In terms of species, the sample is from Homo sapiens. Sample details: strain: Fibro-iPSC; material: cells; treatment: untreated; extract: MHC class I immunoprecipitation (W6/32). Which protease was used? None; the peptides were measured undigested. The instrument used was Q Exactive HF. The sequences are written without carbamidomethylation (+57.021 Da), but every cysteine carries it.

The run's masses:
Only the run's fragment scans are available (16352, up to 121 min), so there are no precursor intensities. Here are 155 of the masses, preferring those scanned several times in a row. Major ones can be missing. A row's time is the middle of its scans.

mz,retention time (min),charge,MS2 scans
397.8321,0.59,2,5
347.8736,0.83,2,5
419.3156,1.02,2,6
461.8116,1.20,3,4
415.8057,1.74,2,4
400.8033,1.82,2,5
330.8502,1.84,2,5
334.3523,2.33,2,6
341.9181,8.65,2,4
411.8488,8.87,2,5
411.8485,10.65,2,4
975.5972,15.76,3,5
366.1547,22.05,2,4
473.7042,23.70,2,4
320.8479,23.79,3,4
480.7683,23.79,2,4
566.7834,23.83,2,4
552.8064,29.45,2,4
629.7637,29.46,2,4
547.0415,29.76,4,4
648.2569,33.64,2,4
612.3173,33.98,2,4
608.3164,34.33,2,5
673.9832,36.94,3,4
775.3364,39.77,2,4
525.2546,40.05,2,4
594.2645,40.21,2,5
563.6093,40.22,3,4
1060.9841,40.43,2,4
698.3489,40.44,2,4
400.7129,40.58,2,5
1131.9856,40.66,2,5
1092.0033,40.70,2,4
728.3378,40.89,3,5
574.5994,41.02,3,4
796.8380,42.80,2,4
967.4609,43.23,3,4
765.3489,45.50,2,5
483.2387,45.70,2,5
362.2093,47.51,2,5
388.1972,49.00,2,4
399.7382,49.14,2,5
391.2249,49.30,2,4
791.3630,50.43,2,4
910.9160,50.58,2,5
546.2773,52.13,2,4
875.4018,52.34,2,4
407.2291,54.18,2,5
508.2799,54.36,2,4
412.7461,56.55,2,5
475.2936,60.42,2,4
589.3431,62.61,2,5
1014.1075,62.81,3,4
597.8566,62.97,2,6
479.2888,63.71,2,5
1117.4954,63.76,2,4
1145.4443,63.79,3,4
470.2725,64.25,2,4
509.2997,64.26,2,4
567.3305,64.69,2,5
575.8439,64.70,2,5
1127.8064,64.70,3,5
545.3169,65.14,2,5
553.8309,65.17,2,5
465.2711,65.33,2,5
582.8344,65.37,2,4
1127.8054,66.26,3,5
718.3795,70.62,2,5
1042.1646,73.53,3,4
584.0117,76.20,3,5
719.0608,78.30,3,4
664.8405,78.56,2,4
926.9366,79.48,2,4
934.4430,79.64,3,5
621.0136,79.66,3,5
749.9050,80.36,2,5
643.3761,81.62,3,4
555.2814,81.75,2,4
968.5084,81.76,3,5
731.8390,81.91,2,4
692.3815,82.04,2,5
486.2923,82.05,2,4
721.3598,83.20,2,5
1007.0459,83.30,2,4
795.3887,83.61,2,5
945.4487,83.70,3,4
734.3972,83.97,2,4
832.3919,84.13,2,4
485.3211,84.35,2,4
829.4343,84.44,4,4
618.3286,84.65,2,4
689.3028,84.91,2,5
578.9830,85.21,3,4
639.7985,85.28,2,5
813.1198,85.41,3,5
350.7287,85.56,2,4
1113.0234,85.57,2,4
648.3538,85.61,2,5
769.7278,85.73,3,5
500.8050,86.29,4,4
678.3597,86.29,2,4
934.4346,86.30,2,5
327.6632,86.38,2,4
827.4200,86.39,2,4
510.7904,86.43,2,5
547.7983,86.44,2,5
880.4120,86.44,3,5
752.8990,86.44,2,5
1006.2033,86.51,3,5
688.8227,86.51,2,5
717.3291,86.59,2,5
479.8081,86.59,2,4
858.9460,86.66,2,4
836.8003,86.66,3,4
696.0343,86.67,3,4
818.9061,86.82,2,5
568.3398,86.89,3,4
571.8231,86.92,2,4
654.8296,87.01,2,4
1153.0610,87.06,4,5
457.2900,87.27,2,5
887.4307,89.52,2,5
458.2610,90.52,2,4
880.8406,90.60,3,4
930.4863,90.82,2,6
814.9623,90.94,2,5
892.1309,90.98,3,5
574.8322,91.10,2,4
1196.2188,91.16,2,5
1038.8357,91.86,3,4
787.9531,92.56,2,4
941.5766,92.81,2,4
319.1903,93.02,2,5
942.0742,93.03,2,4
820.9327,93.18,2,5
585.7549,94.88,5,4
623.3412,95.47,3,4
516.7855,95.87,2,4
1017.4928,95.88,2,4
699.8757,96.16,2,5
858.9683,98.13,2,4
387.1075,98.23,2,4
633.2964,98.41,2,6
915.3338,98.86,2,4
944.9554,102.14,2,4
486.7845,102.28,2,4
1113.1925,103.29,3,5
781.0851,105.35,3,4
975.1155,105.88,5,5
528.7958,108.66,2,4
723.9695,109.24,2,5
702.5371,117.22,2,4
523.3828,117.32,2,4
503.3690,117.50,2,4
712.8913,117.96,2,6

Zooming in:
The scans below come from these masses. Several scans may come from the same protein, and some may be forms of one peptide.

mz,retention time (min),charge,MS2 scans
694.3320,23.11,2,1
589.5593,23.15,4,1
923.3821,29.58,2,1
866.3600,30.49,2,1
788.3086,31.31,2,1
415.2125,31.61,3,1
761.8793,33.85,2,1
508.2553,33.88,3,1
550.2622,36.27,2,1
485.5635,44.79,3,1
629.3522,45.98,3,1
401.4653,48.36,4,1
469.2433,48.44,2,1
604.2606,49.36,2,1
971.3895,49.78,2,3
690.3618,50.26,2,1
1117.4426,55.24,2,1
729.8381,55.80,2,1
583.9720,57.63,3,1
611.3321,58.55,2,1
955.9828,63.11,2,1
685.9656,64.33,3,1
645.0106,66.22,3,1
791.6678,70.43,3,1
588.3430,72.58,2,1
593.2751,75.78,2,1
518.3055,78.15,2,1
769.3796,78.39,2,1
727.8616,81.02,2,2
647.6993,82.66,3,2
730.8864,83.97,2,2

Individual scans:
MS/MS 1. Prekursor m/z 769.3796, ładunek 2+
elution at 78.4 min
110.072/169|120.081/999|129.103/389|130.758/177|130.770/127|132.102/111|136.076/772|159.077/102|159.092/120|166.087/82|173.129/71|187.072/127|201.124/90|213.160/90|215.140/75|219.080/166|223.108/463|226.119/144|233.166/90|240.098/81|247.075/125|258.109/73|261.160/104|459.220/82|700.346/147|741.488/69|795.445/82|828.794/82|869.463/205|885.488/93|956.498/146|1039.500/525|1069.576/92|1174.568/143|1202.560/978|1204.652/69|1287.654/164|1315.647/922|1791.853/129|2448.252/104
Possible sequences:
#1 DMSPLRPQNYLFG | almost certain
Fragment annotation: imm. F (120.081), imm. Y (136.076), a2 (219.080), y2 (223.108), int. PQ (226.119), int. LF-CO (233.166), b2 (247.075), int. LF (261.160), b6 (700.346), b9 (1039.500), a10 (1174.568), b10 (1202.560), y10 (1204.652), a11 (1287.654), b11 (1315.647)

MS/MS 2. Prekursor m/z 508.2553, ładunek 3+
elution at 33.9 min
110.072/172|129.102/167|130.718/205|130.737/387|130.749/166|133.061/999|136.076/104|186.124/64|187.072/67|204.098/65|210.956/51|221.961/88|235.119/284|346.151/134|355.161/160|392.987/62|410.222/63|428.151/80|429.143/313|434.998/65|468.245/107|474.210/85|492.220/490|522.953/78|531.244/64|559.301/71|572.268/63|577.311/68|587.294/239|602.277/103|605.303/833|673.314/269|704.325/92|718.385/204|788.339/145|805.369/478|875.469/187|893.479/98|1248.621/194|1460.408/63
Possible sequences:
#1 HPEQLITGKEDAAN | almost certain
Fragment annotation: imm. H (110.072), y1 (133.061), int. GK (186.124), y2-NH3 (187.072), y2 (204.098), b2 (235.119), b3-H2O (346.151), int. PEQ (355.161), b7^2 (410.222), int. PEQL (468.245), b4-H2O (474.210), b4 (492.220), a5 (577.311), b5-H2O (587.294), b5 (605.303), y7 (704.325), b6 (718.385), y8-NH3 (788.339), y8 (805.369), b11 (1248.621)

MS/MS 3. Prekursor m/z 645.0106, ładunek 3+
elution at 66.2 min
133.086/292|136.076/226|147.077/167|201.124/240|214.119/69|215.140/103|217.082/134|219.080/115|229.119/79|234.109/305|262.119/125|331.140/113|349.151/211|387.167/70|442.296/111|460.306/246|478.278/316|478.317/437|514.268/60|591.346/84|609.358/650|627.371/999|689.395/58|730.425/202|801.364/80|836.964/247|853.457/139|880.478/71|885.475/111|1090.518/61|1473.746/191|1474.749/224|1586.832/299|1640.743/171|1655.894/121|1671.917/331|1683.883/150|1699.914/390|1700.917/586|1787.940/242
Possible sequences:
#1 DIERPTYTNLNRLISQ | almost certain
Fragment annotation: imm. Y (136.076), y1 (147.077), a2 (201.124), y2-NH3 (217.082), b2 (229.119), y2 (234.109), b4 (514.268), y6 (730.425), b9 (1090.518), b12 (1473.746), b12 13C (1474.749), b13 (1586.832), a14 (1671.917), b14 (1699.914), b14 13C (1700.917)

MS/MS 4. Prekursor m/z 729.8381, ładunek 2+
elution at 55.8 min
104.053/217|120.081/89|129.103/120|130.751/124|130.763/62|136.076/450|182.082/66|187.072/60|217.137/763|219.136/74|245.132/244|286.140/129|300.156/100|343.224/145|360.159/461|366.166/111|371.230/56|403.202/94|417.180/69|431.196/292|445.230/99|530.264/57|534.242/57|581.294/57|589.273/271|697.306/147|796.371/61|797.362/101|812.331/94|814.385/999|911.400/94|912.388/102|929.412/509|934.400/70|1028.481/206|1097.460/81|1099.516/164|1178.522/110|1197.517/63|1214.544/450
Possible sequences:
#1 MLDAVDPQHNGYV | almost certain
Fragment annotation: imm. M (104.053), imm. Y (136.076), int. DA (187.072), a2 (217.137), b2 (245.132), int. DAV (286.140), int. LDA (300.156), b3 (360.159), a4 (403.202), b4 (431.196), b5 (530.264), int. PQHNG (534.242), y5 (589.273), int. PQHNGY (697.306), y7-NH3 (797.362), y7 (814.385), y8-H2O (911.400), y8-NH3 (912.388), y8 (929.412), y9 (1028.481), y10 (1099.516), b11 (1178.522), y11-NH3 (1197.517), y11 (1214.544)

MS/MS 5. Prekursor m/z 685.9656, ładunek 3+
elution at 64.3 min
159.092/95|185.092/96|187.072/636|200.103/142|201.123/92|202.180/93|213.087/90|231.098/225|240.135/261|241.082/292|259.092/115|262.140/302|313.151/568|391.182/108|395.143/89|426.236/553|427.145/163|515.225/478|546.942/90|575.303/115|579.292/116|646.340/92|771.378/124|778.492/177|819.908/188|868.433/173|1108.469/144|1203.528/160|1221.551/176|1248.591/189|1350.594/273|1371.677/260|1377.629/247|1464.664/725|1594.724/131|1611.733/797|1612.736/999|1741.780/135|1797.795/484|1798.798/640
Possible sequences:
#1 EEGEFSEAREDMAALEKD | almost certain
Fragment annotation: a2 (231.098), b2-H2O (241.082), b2 (259.092), y2 (262.140), y3 (391.182), b4-H2O (427.145), y5 (575.303), y6 (646.340), y11 (1248.591), y12 (1377.629), y13 (1464.664), y14 (1611.733), y14 13C (1612.736), y16 (1797.795), y16 13C (1798.798)

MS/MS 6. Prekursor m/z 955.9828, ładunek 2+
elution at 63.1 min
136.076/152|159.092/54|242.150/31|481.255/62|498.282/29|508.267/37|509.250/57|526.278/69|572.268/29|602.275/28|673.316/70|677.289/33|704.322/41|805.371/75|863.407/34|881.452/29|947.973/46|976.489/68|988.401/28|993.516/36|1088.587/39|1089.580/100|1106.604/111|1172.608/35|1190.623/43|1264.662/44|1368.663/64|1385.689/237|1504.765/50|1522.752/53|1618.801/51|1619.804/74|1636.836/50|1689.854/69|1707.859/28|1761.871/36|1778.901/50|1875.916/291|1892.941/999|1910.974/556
Relative to scan 2, the neutral mass is about 388.21 Da heavier. Shared peaks include that scan's y7 and y8. Moved by the same mass: scan 2's b5 to 993.516 (b8 here), b6 to 1106.604 (b9 here), b11 to 1636.836 (b14 here).
Possible sequences:
#1 QLFHPEQLITGKEDAAN | more likely than not
#2 QIFHPEQLITGKEDAAN | less likely
Leucine and isoleucine cannot be told apart here.
Fragment annotation for the leading candidate: b2 (242.150), a4 (498.282), b4-H2O (508.267), b4-NH3 (509.250), b4 (526.278), y7 (704.322), y8 (805.371), b7-NH3 (863.407), b16-NH3^2 (881.452), b8-NH3 (976.489), b8 (993.516), b9-H2O (1088.587), b9-NH3 (1089.580), b9 (1106.604), b10-NH3 (1190.623), b11 (1264.662), y13-NH3 (1368.663), y13 (1385.689), y14 (1522.752), b14-NH3 (1619.804), b14 (1636.836), b15-H2O (1689.854), b15 (1707.859), b16-NH3 (1761.871), b16 (1778.901), prec (1910.974)

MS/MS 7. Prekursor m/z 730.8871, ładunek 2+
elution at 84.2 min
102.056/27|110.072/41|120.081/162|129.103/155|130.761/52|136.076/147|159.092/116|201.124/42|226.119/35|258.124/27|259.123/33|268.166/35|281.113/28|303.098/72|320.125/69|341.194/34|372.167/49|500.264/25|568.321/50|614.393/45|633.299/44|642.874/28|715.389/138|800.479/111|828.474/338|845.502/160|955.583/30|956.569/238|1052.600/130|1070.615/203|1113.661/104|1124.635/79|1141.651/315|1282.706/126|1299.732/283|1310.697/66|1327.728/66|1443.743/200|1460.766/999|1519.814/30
Possible sequences:
#1 [Acetyl]-AARVGAFLKNAWD | almost certain
Fragment annotation: imm. F (120.081), imm. W (159.092), int. AW (258.124), y2 (320.125), b3 (341.194), int. NAW (372.167), int. KNAW (500.264), b6 (568.321), y5 (633.299), b7 (715.389), a8 (800.479), b8 (828.474), b9 (956.569), b10-H2O (1052.600), b10 (1070.615), a11 (1113.661), b11 (1141.651), a12 (1299.732), b12-NH3 (1310.697), b12 (1327.728), prec (1460.766)

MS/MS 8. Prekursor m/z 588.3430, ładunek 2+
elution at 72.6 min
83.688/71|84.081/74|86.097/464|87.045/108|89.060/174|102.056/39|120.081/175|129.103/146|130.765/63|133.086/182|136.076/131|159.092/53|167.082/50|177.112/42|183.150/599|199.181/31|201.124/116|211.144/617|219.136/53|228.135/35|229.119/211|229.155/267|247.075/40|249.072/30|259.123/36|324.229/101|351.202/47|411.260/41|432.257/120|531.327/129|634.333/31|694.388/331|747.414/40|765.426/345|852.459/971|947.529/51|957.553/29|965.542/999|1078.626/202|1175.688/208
Possible sequences:
#1 PLLSAYVGRLS | almost certain
Fragment annotation: imm. L/I (86.097), imm. Y (136.076), a2 (183.150), y2-H2O (201.124), b2 (211.144), y2 (219.136), b3 (324.229), b4 (411.260), y4 (432.257), y5 (531.327), y6 (694.388), y7-H2O (747.414), y7 (765.426), y8 (852.459), y9-H2O (947.529), b9 (957.553), y9 (965.542), y10 (1078.626)

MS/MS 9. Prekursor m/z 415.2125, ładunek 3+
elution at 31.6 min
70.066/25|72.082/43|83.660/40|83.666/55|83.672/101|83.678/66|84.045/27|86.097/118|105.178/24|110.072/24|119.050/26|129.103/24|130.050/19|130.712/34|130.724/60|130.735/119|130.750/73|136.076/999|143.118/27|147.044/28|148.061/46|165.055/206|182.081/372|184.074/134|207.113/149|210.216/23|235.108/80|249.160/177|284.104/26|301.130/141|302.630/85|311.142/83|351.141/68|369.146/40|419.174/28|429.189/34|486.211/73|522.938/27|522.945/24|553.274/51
Possible sequences: no confident match

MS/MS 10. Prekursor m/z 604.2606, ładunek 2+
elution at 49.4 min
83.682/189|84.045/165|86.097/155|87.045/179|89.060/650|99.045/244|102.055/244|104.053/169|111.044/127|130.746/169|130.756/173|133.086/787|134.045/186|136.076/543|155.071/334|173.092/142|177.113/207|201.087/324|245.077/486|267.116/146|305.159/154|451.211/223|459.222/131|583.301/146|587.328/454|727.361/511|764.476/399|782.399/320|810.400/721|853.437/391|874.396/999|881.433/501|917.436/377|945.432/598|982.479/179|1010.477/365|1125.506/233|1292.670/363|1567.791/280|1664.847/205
Possible sequences:
#1 MYRLYM[Oxidation]AED | almost certain
Fragment annotation: imm. E-H2O (84.045), imm. L/I (86.097), imm. E (102.055), imm. M (104.053), y1 (134.045), imm. Y (136.076), y2-H2O (245.077), a2 (267.116), b3 (451.211), b5 (727.361), b6-CH4SO (810.400), b6 (874.396), b7-CH4SO (881.433), a7 (917.436), b7 (945.432), b8-CH4SO (1010.477)

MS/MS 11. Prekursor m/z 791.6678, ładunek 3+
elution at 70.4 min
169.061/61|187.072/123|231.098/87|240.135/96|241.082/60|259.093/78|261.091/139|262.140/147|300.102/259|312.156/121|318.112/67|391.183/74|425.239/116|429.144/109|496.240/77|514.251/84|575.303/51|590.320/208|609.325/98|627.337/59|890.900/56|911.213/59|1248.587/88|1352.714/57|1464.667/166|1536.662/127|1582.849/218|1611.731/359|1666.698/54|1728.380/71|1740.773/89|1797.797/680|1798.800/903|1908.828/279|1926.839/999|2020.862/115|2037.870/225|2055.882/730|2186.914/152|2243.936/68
Relative to scan 5, this peptide measures about 317.11 Da heavier. Shared peaks include scan 5's y2, y3, y5, y11, y13, y14 and y16.
Possible sequences:
#1 EGMEEGEFSEAREDMAALEKD | almost certain
Fragment annotation: b2-H2O (169.061), b2 (187.072), int. EE-CO (231.098), int. EE-H2O (241.082), int. EE (259.093), int. ME (261.091), y2 (262.140), b3-H2O (300.102), b3 (318.112), y3 (391.183), b4-H2O (429.144), y5 (575.303), y11 (1248.587), y13 (1464.667), y14 (1611.731), y15 (1740.773), y16 (1797.797), y16 13C (1798.800), y17-H2O (1908.828), y17 (1926.839), y18-H2O (2037.870), y18 (2055.882), y19 (2186.914), y20 (2243.936)

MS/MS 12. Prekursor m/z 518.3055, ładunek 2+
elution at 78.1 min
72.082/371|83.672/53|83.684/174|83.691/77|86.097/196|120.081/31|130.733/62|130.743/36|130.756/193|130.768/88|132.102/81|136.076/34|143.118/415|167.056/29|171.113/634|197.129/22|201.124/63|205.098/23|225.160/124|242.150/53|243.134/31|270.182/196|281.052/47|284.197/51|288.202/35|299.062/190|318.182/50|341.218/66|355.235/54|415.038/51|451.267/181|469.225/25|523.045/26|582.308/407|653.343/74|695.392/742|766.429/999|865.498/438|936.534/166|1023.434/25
Possible sequences:
#1 VAVALMYRL | almost certain
Fragment annotation: imm. V (72.082), imm. L/I (86.097), y1 (132.102), imm. Y (136.076), a2 (143.118), b2 (171.113), int. AVA (242.150), b3 (270.182), int. VAL (284.197), y2 (288.202), b4 (341.218), int. AVAL (355.235), y3 (451.267), y4 (582.308), y5 (695.392), y6 (766.429), y7 (865.498), y8 (936.534)

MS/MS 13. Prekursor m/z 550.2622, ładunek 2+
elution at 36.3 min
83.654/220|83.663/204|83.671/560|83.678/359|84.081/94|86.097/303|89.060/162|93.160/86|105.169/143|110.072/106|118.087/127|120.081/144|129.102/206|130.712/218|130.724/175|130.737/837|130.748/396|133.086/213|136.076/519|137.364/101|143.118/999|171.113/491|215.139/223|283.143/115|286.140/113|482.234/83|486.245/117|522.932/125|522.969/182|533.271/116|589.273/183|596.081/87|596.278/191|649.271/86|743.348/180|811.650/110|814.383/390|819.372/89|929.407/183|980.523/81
Compared with scan 4, this peptide measures about 359.15 Da lighter. The peaks in common include that scan's y5, y7 and y8. Shifted by that mass: that scan's b5 to 171.113 (b2 here), b11 to 819.372 (b8 here).
Possible sequences:
#1 AVDPQHNGYV | almost certain
Fragment annotation: imm. H (110.072), y1 (118.087), imm. Y (136.076), a2 (143.118), b2 (171.113), b3 (286.140), y5 (589.273), y7 (814.383), b8 (819.372), y8 (929.407)

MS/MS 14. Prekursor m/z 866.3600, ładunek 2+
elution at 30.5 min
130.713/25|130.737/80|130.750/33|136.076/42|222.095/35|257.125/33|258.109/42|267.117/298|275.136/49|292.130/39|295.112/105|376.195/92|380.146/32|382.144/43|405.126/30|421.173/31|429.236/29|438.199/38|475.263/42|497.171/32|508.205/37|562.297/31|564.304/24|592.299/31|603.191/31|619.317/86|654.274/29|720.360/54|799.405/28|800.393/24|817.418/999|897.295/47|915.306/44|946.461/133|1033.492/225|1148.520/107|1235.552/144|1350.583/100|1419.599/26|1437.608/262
Possible sequences:
#1 MYSDSDSEPTGSVSNR | almost certain
Fragment annotation: imm. Y (136.076), a2 (267.117), b2 (295.112), y3 (376.195), b3 (382.144), int. SDSD (405.126), y4 (475.263), b4 (497.171), y5 (562.297), y6 (619.317), y7 (720.360), y8-H2O (799.405), y8-NH3 (800.393), y8 (817.418), b8-H2O (897.295), b8 (915.306), y9 (946.461), y10 (1033.492), y11 (1148.520), y12 (1235.552), y13 (1350.583), y14-H2O (1419.599), y14 (1437.608)

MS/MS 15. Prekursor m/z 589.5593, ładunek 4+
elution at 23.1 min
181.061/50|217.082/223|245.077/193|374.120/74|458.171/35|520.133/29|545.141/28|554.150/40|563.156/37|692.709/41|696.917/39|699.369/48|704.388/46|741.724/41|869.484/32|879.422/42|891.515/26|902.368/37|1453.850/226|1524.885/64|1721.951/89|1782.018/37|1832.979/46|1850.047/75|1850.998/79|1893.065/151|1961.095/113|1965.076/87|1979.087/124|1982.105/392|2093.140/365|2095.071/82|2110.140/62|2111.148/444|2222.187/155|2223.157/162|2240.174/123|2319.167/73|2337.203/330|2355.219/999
Possible sequences:
#1 DEEAEEKAPVKKSIRDTPAKN | highly likely
Fragment annotation: a2 (217.082), b2 (245.077), b3 (374.120), y19^3 (704.388), b20^3 (741.724), y16^2 (891.515), b8 (902.368), y13 (1453.850), y14 (1524.885), y16 (1782.018), y17-H2O (1893.065), y18-NH3 (1965.076), y18 (1982.105), y19-H2O (2093.140), b19 (2095.071), y19 (2111.148), y20-H2O (2222.187), b20 (2223.157), y20 (2240.174), prec (2355.219)

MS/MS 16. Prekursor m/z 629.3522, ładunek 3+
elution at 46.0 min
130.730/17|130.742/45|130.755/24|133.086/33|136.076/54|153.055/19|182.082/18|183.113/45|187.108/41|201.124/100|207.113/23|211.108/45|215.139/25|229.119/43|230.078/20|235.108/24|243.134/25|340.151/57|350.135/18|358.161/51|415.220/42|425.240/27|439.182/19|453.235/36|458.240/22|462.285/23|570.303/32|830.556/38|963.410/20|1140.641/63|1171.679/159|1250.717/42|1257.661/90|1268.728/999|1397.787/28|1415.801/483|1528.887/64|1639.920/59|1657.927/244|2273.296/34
Possible sequences:
#1 EVEIFPPEDKKAIRSK | highly likely
Fragment annotation: a2 (201.124), b2-H2O (211.108), int. EI-CO (215.139), b2 (229.119), int. EI (243.134), b3-H2O (340.151), b3 (358.161), int. PPED (439.182), b4-H2O (453.235), y7 (830.556), y10 (1171.679), y11-H2O (1250.717), y11 (1268.728), y12-H2O (1397.787), y12 (1415.801), y13 (1528.887), y14-H2O (1639.920), y14 (1657.927)

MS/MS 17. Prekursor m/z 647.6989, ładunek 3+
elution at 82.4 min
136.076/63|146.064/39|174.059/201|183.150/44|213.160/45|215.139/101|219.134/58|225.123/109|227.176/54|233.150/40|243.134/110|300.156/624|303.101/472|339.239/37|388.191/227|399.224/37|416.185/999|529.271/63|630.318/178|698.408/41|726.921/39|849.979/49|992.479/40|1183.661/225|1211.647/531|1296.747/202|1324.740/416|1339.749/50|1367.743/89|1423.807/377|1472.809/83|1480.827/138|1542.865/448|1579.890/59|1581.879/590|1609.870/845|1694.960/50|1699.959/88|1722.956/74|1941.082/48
Possible sequences:
#1 [Acetyl]-SIGVPIKVLHEAEGHIVT | highly likely
Fragment annotation: a2 (215.139), y2 (219.134), b2-H2O (225.123), b2 (243.134), b3 (300.156), int. PIK (339.239), b4 (399.224), y16^2 (849.979), y9 (992.479), b14 (1472.809), y14 (1542.865), a15 (1581.879), b15 (1609.870), a16 (1694.960), b16 (1722.956), prec (1941.082)

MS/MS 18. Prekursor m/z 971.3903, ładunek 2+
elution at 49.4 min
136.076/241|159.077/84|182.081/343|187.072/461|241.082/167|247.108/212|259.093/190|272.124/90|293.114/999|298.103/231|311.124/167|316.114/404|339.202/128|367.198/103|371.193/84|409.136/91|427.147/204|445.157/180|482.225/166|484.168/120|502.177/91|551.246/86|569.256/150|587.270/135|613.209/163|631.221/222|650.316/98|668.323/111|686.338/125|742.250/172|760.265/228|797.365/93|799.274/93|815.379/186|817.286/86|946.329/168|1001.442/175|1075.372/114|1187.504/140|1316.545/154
Possible sequences:
#1 EVGVDSVEGEGEEEGEEY | highly likely
Fragment annotation: imm. Y (136.076), int. EG-CO (159.077), y1 (182.081), int. EG (187.072), int. EE-H2O (241.082), int. EE (259.093), int. GVD (272.124), y2-H2O (293.114), int. EGE-H2O (298.103), y2 (311.124), int. EGE (316.114), b4-H2O (367.198), int. VGVD (371.193), int. EGEE (445.157), b5-H2O (482.225), b6-H2O (569.256), b6 (587.270), b7-H2O (668.323), b7 (686.338), b8-H2O (797.365), b8 (815.379), b10 (1001.442), b12 (1187.504), b13 (1316.545)

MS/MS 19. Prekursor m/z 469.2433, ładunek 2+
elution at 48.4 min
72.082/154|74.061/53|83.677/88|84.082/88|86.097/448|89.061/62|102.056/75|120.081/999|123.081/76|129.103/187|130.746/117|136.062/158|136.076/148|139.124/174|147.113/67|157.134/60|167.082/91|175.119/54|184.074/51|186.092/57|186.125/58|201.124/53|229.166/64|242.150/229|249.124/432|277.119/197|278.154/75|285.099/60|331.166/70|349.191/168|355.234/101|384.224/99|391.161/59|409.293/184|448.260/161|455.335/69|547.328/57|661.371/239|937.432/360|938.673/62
Possible sequences:
#1 FENVVAMK | almost certain
Fragment annotation: imm. V (72.082), imm. K-NH3 (84.082), imm. E (102.056), imm. F (120.081), y1-H2O (129.103), y1 (147.113), a2 (249.124), b2 (277.119), y2 (278.154), y3 (349.191), int. NVVA (384.224), b3 (391.161), y4 (448.260), y5 (547.328), y6 (661.371)

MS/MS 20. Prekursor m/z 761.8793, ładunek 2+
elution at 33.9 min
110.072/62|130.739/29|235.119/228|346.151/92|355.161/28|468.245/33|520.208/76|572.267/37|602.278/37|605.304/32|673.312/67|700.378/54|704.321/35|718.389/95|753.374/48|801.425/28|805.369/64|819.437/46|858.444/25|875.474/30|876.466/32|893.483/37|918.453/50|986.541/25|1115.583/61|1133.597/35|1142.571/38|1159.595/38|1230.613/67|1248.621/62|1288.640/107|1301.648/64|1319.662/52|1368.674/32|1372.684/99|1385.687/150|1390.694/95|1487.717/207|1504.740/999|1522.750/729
Same neutral mass as scan 2, at another charge and at about the same time. Shared peaks include scan 2's b2, b5, b6, b11, y7 and y8.
Possible sequences:
#1 HPEQLITGKEDAAN | almost certain
Fragment annotation: imm. H (110.072), b2 (235.119), b3-H2O (346.151), int. PEQ (355.161), int. PEQL (468.245), b5 (605.304), b6-H2O (700.378), y7 (704.321), b6 (718.389), b7-H2O (801.425), y8 (805.369), b7 (819.437), b8-H2O (858.444), b8 (876.466), y9 (918.453), b9-H2O (986.541), b10-H2O (1115.583), b10 (1133.597), y11-NH3 (1142.571), y11 (1159.595), b11-H2O (1230.613), b11 (1248.621), y12 (1288.640), b12-H2O (1301.648), b12 (1319.662), y13-NH3 (1368.674), b13-H2O (1372.684), y13 (1385.687), b13 (1390.694), prec (1522.750)

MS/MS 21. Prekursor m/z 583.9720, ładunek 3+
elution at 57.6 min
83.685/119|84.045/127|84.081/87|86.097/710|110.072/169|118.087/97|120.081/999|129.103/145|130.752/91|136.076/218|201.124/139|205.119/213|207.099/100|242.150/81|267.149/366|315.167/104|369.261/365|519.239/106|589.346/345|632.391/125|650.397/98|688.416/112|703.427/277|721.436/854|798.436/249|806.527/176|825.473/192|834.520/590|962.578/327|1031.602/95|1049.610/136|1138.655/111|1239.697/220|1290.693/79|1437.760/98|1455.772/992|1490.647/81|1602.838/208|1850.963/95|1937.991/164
Possible sequences:
#1 FFSETGAGKHVPRAVF | highly likely
Fragment annotation: imm. E-H2O (84.045), imm. K-NH3 (84.081), imm. H (110.072), imm. F (120.081), a2 (267.149), y5 (589.346), y6 (688.416), y7 (825.473), y11 (1138.655), y12 (1239.697), y14-H2O (1437.760), y14 (1455.772), y15 (1602.838)

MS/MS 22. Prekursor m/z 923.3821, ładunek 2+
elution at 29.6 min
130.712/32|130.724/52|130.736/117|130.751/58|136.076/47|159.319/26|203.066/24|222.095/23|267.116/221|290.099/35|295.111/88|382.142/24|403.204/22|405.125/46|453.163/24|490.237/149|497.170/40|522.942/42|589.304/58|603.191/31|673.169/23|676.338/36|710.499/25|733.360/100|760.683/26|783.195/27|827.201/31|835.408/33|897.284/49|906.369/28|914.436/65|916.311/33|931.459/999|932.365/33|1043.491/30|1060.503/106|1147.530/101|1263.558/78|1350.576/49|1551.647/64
Against scan 14, the neutral mass is about 114.04 Da heavier. Shared peaks include that scan's b2, b3 and b4. Moved by the same mass: that scan's y3 to 490.237 (y4 here), y4 to 589.304 (y5 here), y5 to 676.338 (y6 here), y6 to 733.360 (y7 here), y8 to 931.459 (y9 here).
Possible sequences:
#1 MYSDSDSEPTGSVSNRN | almost certain
Fragment annotation: imm. Y (136.076), int. SD (203.066), a2 (267.116), int. SDS (290.099), b2 (295.111), b3 (382.142), y3 (403.204), int. SDSD (405.125), int. YSDS (453.163), y4 (490.237), b4 (497.170), y5 (589.304), y6 (676.338), y7 (733.360), y9-NH3 (914.436), y9 (931.459), y10 (1060.503), y11 (1147.530), y15 (1551.647)

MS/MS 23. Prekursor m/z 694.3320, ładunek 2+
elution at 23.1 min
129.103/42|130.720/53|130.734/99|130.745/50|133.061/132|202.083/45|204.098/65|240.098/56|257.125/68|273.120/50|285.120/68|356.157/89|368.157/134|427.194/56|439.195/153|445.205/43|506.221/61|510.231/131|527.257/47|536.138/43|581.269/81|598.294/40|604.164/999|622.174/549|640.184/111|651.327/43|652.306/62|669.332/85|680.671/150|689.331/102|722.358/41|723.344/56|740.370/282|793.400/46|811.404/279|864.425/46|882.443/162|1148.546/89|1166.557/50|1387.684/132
Possible sequences:
#1 QQQAAAAAAATNSAN | almost certain
Fragment annotation: y1 (133.061), int. NS (202.083), y2 (204.098), b2-NH3 (240.098), b2 (257.125), y3-H2O (273.120), b3-NH3 (368.157), b4-NH3 (439.195), y5 (506.221), b5-NH3 (510.231), b5 (527.257), b6-NH3 (581.269), b6 (598.294), b7-H2O (651.327), b7-NH3 (652.306), b7 (669.332), b8-H2O (722.358), b8-NH3 (723.344), b8 (740.370), b9-H2O (793.400), b9 (811.404), b10-H2O (864.425), b10 (882.443), b13-H2O (1166.557)

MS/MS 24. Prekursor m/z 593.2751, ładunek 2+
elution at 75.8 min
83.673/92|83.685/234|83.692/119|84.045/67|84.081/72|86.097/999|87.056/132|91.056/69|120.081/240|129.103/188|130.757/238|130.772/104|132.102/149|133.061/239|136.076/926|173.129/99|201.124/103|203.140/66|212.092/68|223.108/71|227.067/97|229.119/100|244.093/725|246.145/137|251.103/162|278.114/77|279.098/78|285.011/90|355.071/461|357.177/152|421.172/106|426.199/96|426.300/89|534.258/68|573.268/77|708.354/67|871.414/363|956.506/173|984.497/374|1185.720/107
Possible sequences:
#1 DQISFADYNL | highly likely
Fragment annotation: imm. Q-NH3 (84.045), imm. L/I (86.097), imm. N (87.056), imm. F (120.081), y1 (132.102), imm. Y (136.076), int. IS-CO (173.129), int. IS (201.124), b2-NH3 (227.067), y2-NH3 (229.119), b2 (244.093), y2 (246.145), int. DY-CO (251.103), int. YN (278.114), int. DY (279.098), b3 (357.177), int. SFAD (421.172), b4-H2O (426.199), b5-H2O (573.268)

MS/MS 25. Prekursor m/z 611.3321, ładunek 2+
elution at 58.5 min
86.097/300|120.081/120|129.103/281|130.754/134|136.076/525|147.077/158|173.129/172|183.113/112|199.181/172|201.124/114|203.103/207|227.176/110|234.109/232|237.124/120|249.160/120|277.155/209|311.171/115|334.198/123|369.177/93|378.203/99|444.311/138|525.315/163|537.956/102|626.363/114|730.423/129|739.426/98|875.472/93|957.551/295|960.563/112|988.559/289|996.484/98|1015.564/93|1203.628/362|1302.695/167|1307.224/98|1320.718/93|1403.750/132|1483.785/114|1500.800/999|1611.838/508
Compared with scan 3, the neutral mass is about 711.36 Da lighter. Shared peaks include scan 3's y1, y2 and y6. Shifted by that mass: scan 3's b13 to 875.472 (b7 here), b14 to 988.559 (b8 here).
Possible sequences:
#1 YTNLNRLISQ | almost certain
Fragment annotation: imm. L/I (86.097), imm. Y (136.076), y1 (147.077), y2 (234.109), a2 (237.124), y6 (730.423), b7 (875.472), y8 (957.551), a8 (960.563), b8 (988.559)

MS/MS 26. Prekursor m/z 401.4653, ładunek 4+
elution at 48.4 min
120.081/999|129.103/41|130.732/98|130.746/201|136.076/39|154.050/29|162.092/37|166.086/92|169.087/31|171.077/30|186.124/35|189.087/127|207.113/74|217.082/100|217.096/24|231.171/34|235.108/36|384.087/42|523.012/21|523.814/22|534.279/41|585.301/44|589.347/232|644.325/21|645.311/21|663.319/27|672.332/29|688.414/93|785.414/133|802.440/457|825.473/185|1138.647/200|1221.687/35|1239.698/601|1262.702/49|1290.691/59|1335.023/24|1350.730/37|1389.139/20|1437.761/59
Relative to scan 21, this peptide measures about 147.06 Da lighter. Recurring here: that scan's y5, y6, y7, y11 and y12.
Possible sequences:
#1 FSETGAGKHVPRAVF | almost certain
Fragment annotation: imm. F (120.081), y1 (166.086), int. GK (186.124), int. SE-CO (189.087), a2 (207.113), int. SE (217.082), b2-H2O (217.096), b2 (235.108), y5 (589.347), y6 (688.414), y7 (825.473), y11 (1138.647), y12-H2O (1221.687), y12 (1239.698), y13-H2O (1350.730), b14 (1437.761)

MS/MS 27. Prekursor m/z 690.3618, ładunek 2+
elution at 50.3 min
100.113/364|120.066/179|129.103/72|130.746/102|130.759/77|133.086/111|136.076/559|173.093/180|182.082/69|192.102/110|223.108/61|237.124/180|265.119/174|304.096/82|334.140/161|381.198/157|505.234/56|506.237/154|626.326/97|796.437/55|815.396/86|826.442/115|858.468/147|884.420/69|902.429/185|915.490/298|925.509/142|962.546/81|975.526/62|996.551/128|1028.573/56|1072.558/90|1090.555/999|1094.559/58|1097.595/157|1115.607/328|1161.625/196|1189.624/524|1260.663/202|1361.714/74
Possible sequences:
#1 YTSLGPRVTDVAT | almost certain
Fragment annotation: y1 (120.066), imm. Y (136.076), y2-H2O (173.093), a2 (237.124), b2 (265.119), b3-H2O (334.140), y8 (858.468), y9 (915.490), b9 (975.526), y10 (1028.573), b10 (1090.555), y11-H2O (1097.595), y11 (1115.607), a11 (1161.625), b11 (1189.624), b12 (1260.663)

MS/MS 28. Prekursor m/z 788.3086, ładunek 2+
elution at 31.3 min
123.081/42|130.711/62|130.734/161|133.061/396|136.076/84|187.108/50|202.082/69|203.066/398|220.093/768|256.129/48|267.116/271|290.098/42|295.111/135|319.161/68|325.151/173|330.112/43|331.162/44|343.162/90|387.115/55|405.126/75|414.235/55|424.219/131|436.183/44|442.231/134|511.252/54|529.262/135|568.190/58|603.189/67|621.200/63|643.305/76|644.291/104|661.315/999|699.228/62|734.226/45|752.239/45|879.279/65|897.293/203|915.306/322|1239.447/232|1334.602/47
Against scan 14, this peptide measures about 156.10 Da lighter. Shared peaks include that scan's b2 and b8. Moved by the same mass: that scan's y3 to 220.093 (y2 here), y4 to 319.161 (y3 here), y8 to 661.315 (y7 here).
Possible sequences:
#1 MYSDSDSEPTGSVSN | highly likely
Fragment annotation: y1 (133.061), imm. Y (136.076), int. SV (187.108), y2-H2O (202.082), y2-NH3 (203.066), y2 (220.093), int. PTG (256.129), a2 (267.116), int. SDS (290.098), b2 (295.111), y3 (319.161), int. GSVS (331.162), int. PTGS (343.162), int. SDSD (405.126), int. PTGSV (442.231), int. PTGSVS (529.262), y7-H2O (643.305), y7-NH3 (644.291), y7 (661.315), b6 (699.228), b8-H2O (897.293), b8 (915.306), b12-H2O (1239.447)

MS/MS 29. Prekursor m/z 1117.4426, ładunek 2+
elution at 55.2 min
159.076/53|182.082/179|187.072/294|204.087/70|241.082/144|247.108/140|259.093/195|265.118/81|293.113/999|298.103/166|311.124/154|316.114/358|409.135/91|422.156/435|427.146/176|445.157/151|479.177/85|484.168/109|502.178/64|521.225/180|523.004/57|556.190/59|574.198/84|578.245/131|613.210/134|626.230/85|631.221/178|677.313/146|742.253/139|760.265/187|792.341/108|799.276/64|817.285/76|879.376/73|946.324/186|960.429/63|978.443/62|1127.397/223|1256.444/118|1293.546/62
Compared with scan 18, the neutral mass is about 292.10 Da heavier. The peaks in common include that scan's y1 and y2. Shifted by that mass: scan 18's b6 to 879.376 (b8 here), b7 to 978.443 (b9 here), b10 to 1293.546 (b12 here).
Possible sequences:
#1 YEEVGVDSVEGEGEEEGEEY | almost certain
Fragment annotation: int. EG-CO (159.076), y1 (182.082), int. EG (187.072), int. EE-H2O (241.082), int. EE (259.093), a2 (265.118), b2 (293.113), int. EGE-H2O (298.103), y2 (311.124), int. EGE (316.114), b3 (422.156), int. EGEE (445.157), y4-H2O (479.177), b4 (521.225), b5 (578.245), y5 (626.230), b6 (677.313), b7 (792.341), b8 (879.376), b9-H2O (960.429), b9 (978.443), y10 (1127.397), y11 (1256.444), b12 (1293.546)

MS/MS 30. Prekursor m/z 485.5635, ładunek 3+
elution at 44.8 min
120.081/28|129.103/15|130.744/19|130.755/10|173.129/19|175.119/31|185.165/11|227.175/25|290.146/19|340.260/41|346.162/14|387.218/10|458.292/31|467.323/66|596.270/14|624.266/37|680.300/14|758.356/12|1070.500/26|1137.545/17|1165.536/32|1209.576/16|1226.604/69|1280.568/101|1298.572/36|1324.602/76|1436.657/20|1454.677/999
Possible sequences:
#1 [Acetyl]-ADRFSRFNEDR | almost certain
Fragment annotation: imm. F (120.081), y1 (175.119), y2 (290.146), y5 (680.300), b6-NH3 (758.356), y8 (1070.500), a9 (1137.545), b9 (1165.536), y9-NH3 (1209.576), y9 (1226.604), b10 (1280.568), y10-NH3 (1324.602), prec (1454.677)

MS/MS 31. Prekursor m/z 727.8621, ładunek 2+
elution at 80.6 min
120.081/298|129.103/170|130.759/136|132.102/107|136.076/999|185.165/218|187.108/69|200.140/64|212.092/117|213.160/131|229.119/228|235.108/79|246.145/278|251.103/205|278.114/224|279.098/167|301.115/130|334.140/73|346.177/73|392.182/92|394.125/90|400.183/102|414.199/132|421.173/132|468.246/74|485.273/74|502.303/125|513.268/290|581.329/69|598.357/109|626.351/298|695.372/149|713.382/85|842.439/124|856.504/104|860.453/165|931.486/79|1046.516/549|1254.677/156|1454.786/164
Relative to scan 24, the neutral mass is about 269.17 Da heavier. The peaks in common include scan 24's y1 and y2. Moved by the same mass: that scan's b2 to 513.268 (b5 here), b3 to 626.351 (b6 here).
Possible sequences:
#1 IVGDQISFADYNL | almost certain
Fragment annotation: imm. F (120.081), y1 (132.102), imm. Y (136.076), a2 (185.165), b2 (213.160), y2-NH3 (229.119), int. SF (235.108), y2 (246.145), int. DY-CO (251.103), int. YN (278.114), int. DY (279.098), int. GDQ (301.115), int. FAD (334.140), y3-NH3 (392.182), int. VGDQ (400.183), int. GDQI (414.199), int. SFAD (421.173), a5 (485.273), b5 (513.268), a6 (598.357), b6 (626.351), b7-H2O (695.372), b7 (713.382), b8-H2O (842.439), b8 (860.453), b9 (931.486), b10 (1046.516)

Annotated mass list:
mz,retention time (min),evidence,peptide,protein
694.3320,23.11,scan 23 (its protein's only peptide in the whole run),QQQAAAAAAATNSAN,PUM1 (rests on one peptide)
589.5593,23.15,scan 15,DEEAEEKAPVKKSIRDTPAKN,NPM1
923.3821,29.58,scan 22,MYSDSDSEPTGSVSNRN,RLIM
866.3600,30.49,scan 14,MYSDSDSEPTGSVSNR,RLIM
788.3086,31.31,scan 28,MYSDSDSEPTGSVSN,RLIM
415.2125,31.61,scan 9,no label,-
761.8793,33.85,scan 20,HPEQLITGKEDAAN,TUBA1B (or a close relative)
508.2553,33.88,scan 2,HPEQLITGKEDAAN,TUBA1B (or a close relative)
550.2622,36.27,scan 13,AVDPQHNGYV,SIK2
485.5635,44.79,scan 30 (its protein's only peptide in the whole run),[Acetyl]-ADRFSRFNEDR,GPATCH8 (rests on one peptide)
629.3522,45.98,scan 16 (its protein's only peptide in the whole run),EVEIFPPEDKKAIRSK,NDUFAF4 (rests on one peptide)
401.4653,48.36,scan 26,FSETGAGKHVPRAVF,TUBA1B (or a close relative)
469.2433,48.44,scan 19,FENVVAMK,DNMT3B
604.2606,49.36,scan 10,MYRLYM[Oxidation]AED,CYB5A
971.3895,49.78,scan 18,EVGVDSVEGEGEEEGEEY,TUBA1B (or a close relative)
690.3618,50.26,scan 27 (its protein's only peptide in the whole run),YTSLGPRVTDVAT,USP8 (rests on one peptide)
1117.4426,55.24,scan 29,YEEVGVDSVEGEGEEEGEEY,TUBA1B (or a close relative)
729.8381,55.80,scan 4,MLDAVDPQHNGYV,SIK2
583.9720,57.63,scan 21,FFSETGAGKHVPRAVF,TUBA1B (or a close relative)
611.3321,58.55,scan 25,YTNLNRLISQ,TUBA1B (or a close relative)
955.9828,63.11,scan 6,QLFHPEQLITGKEDAAN (I or L uncertain),TUBA1B (or a close relative)
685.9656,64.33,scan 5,EEGEFSEAREDMAALEKD,TUBA1B (or a close relative)
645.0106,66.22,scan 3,DIERPTYTNLNRLISQ,TUBA1B (or a close relative)
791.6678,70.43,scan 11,EGMEEGEFSEAREDMAALEKD,TUBA1B (or a close relative)
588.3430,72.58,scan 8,PLLSAYVGRLS,GSTP1
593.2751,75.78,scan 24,DQISFADYNL,GSTP1
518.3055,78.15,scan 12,VAVALMYRL,CYB5A
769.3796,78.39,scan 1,DMSPLRPQNYLFG,NPM1
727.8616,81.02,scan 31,IVGDQISFADYNL,GSTP1
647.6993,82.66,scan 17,[Acetyl]-SIGVPIKVLHEAEGHIVT,SNRPD3
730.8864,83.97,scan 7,[Acetyl]-AARVGAFLKNAWD,NDUFA3

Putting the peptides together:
- Scans 1 and 15: 2 peptides of Nucleophosmin (NPM1, P06748). These scans cover residues 8-20 and 183-203 of its 294 residues.
- Scans 2, 3, 5, 6, 11, 18, 20, 21, 25, 26 and 29: 10 peptides of Tubulin alpha-1B chain (TUBA1B, P68363). These scans cover residues 52-67, 85-101, 218-233 and 411-451 of its 451 residues. Each could also come from a close relative.
- Scans 4 and 13: 2 peptides of Serine/threonine-protein kinase SIK2 (SIK2, Q9H0K1). These scans cover residues 911-923 of its 926 residues.
- Scans 8, 24 and 31: 3 peptides of Glutathione S-transferase P (GSTP1, P09211). These scans cover residues 144-156 and 175-185 of its 210 residues.
- Scans 10 and 12: 2 peptides of Cytochrome b5 (CYB5A, P00167). These scans cover residues 121-134 of its 134 residues.
- Scans 14, 22 and 28: 3 peptides of E3 ubiquitin-protein ligase RLIM (RLIM, Q9NVW2). These scans cover residues 420-436 of its 624 residues.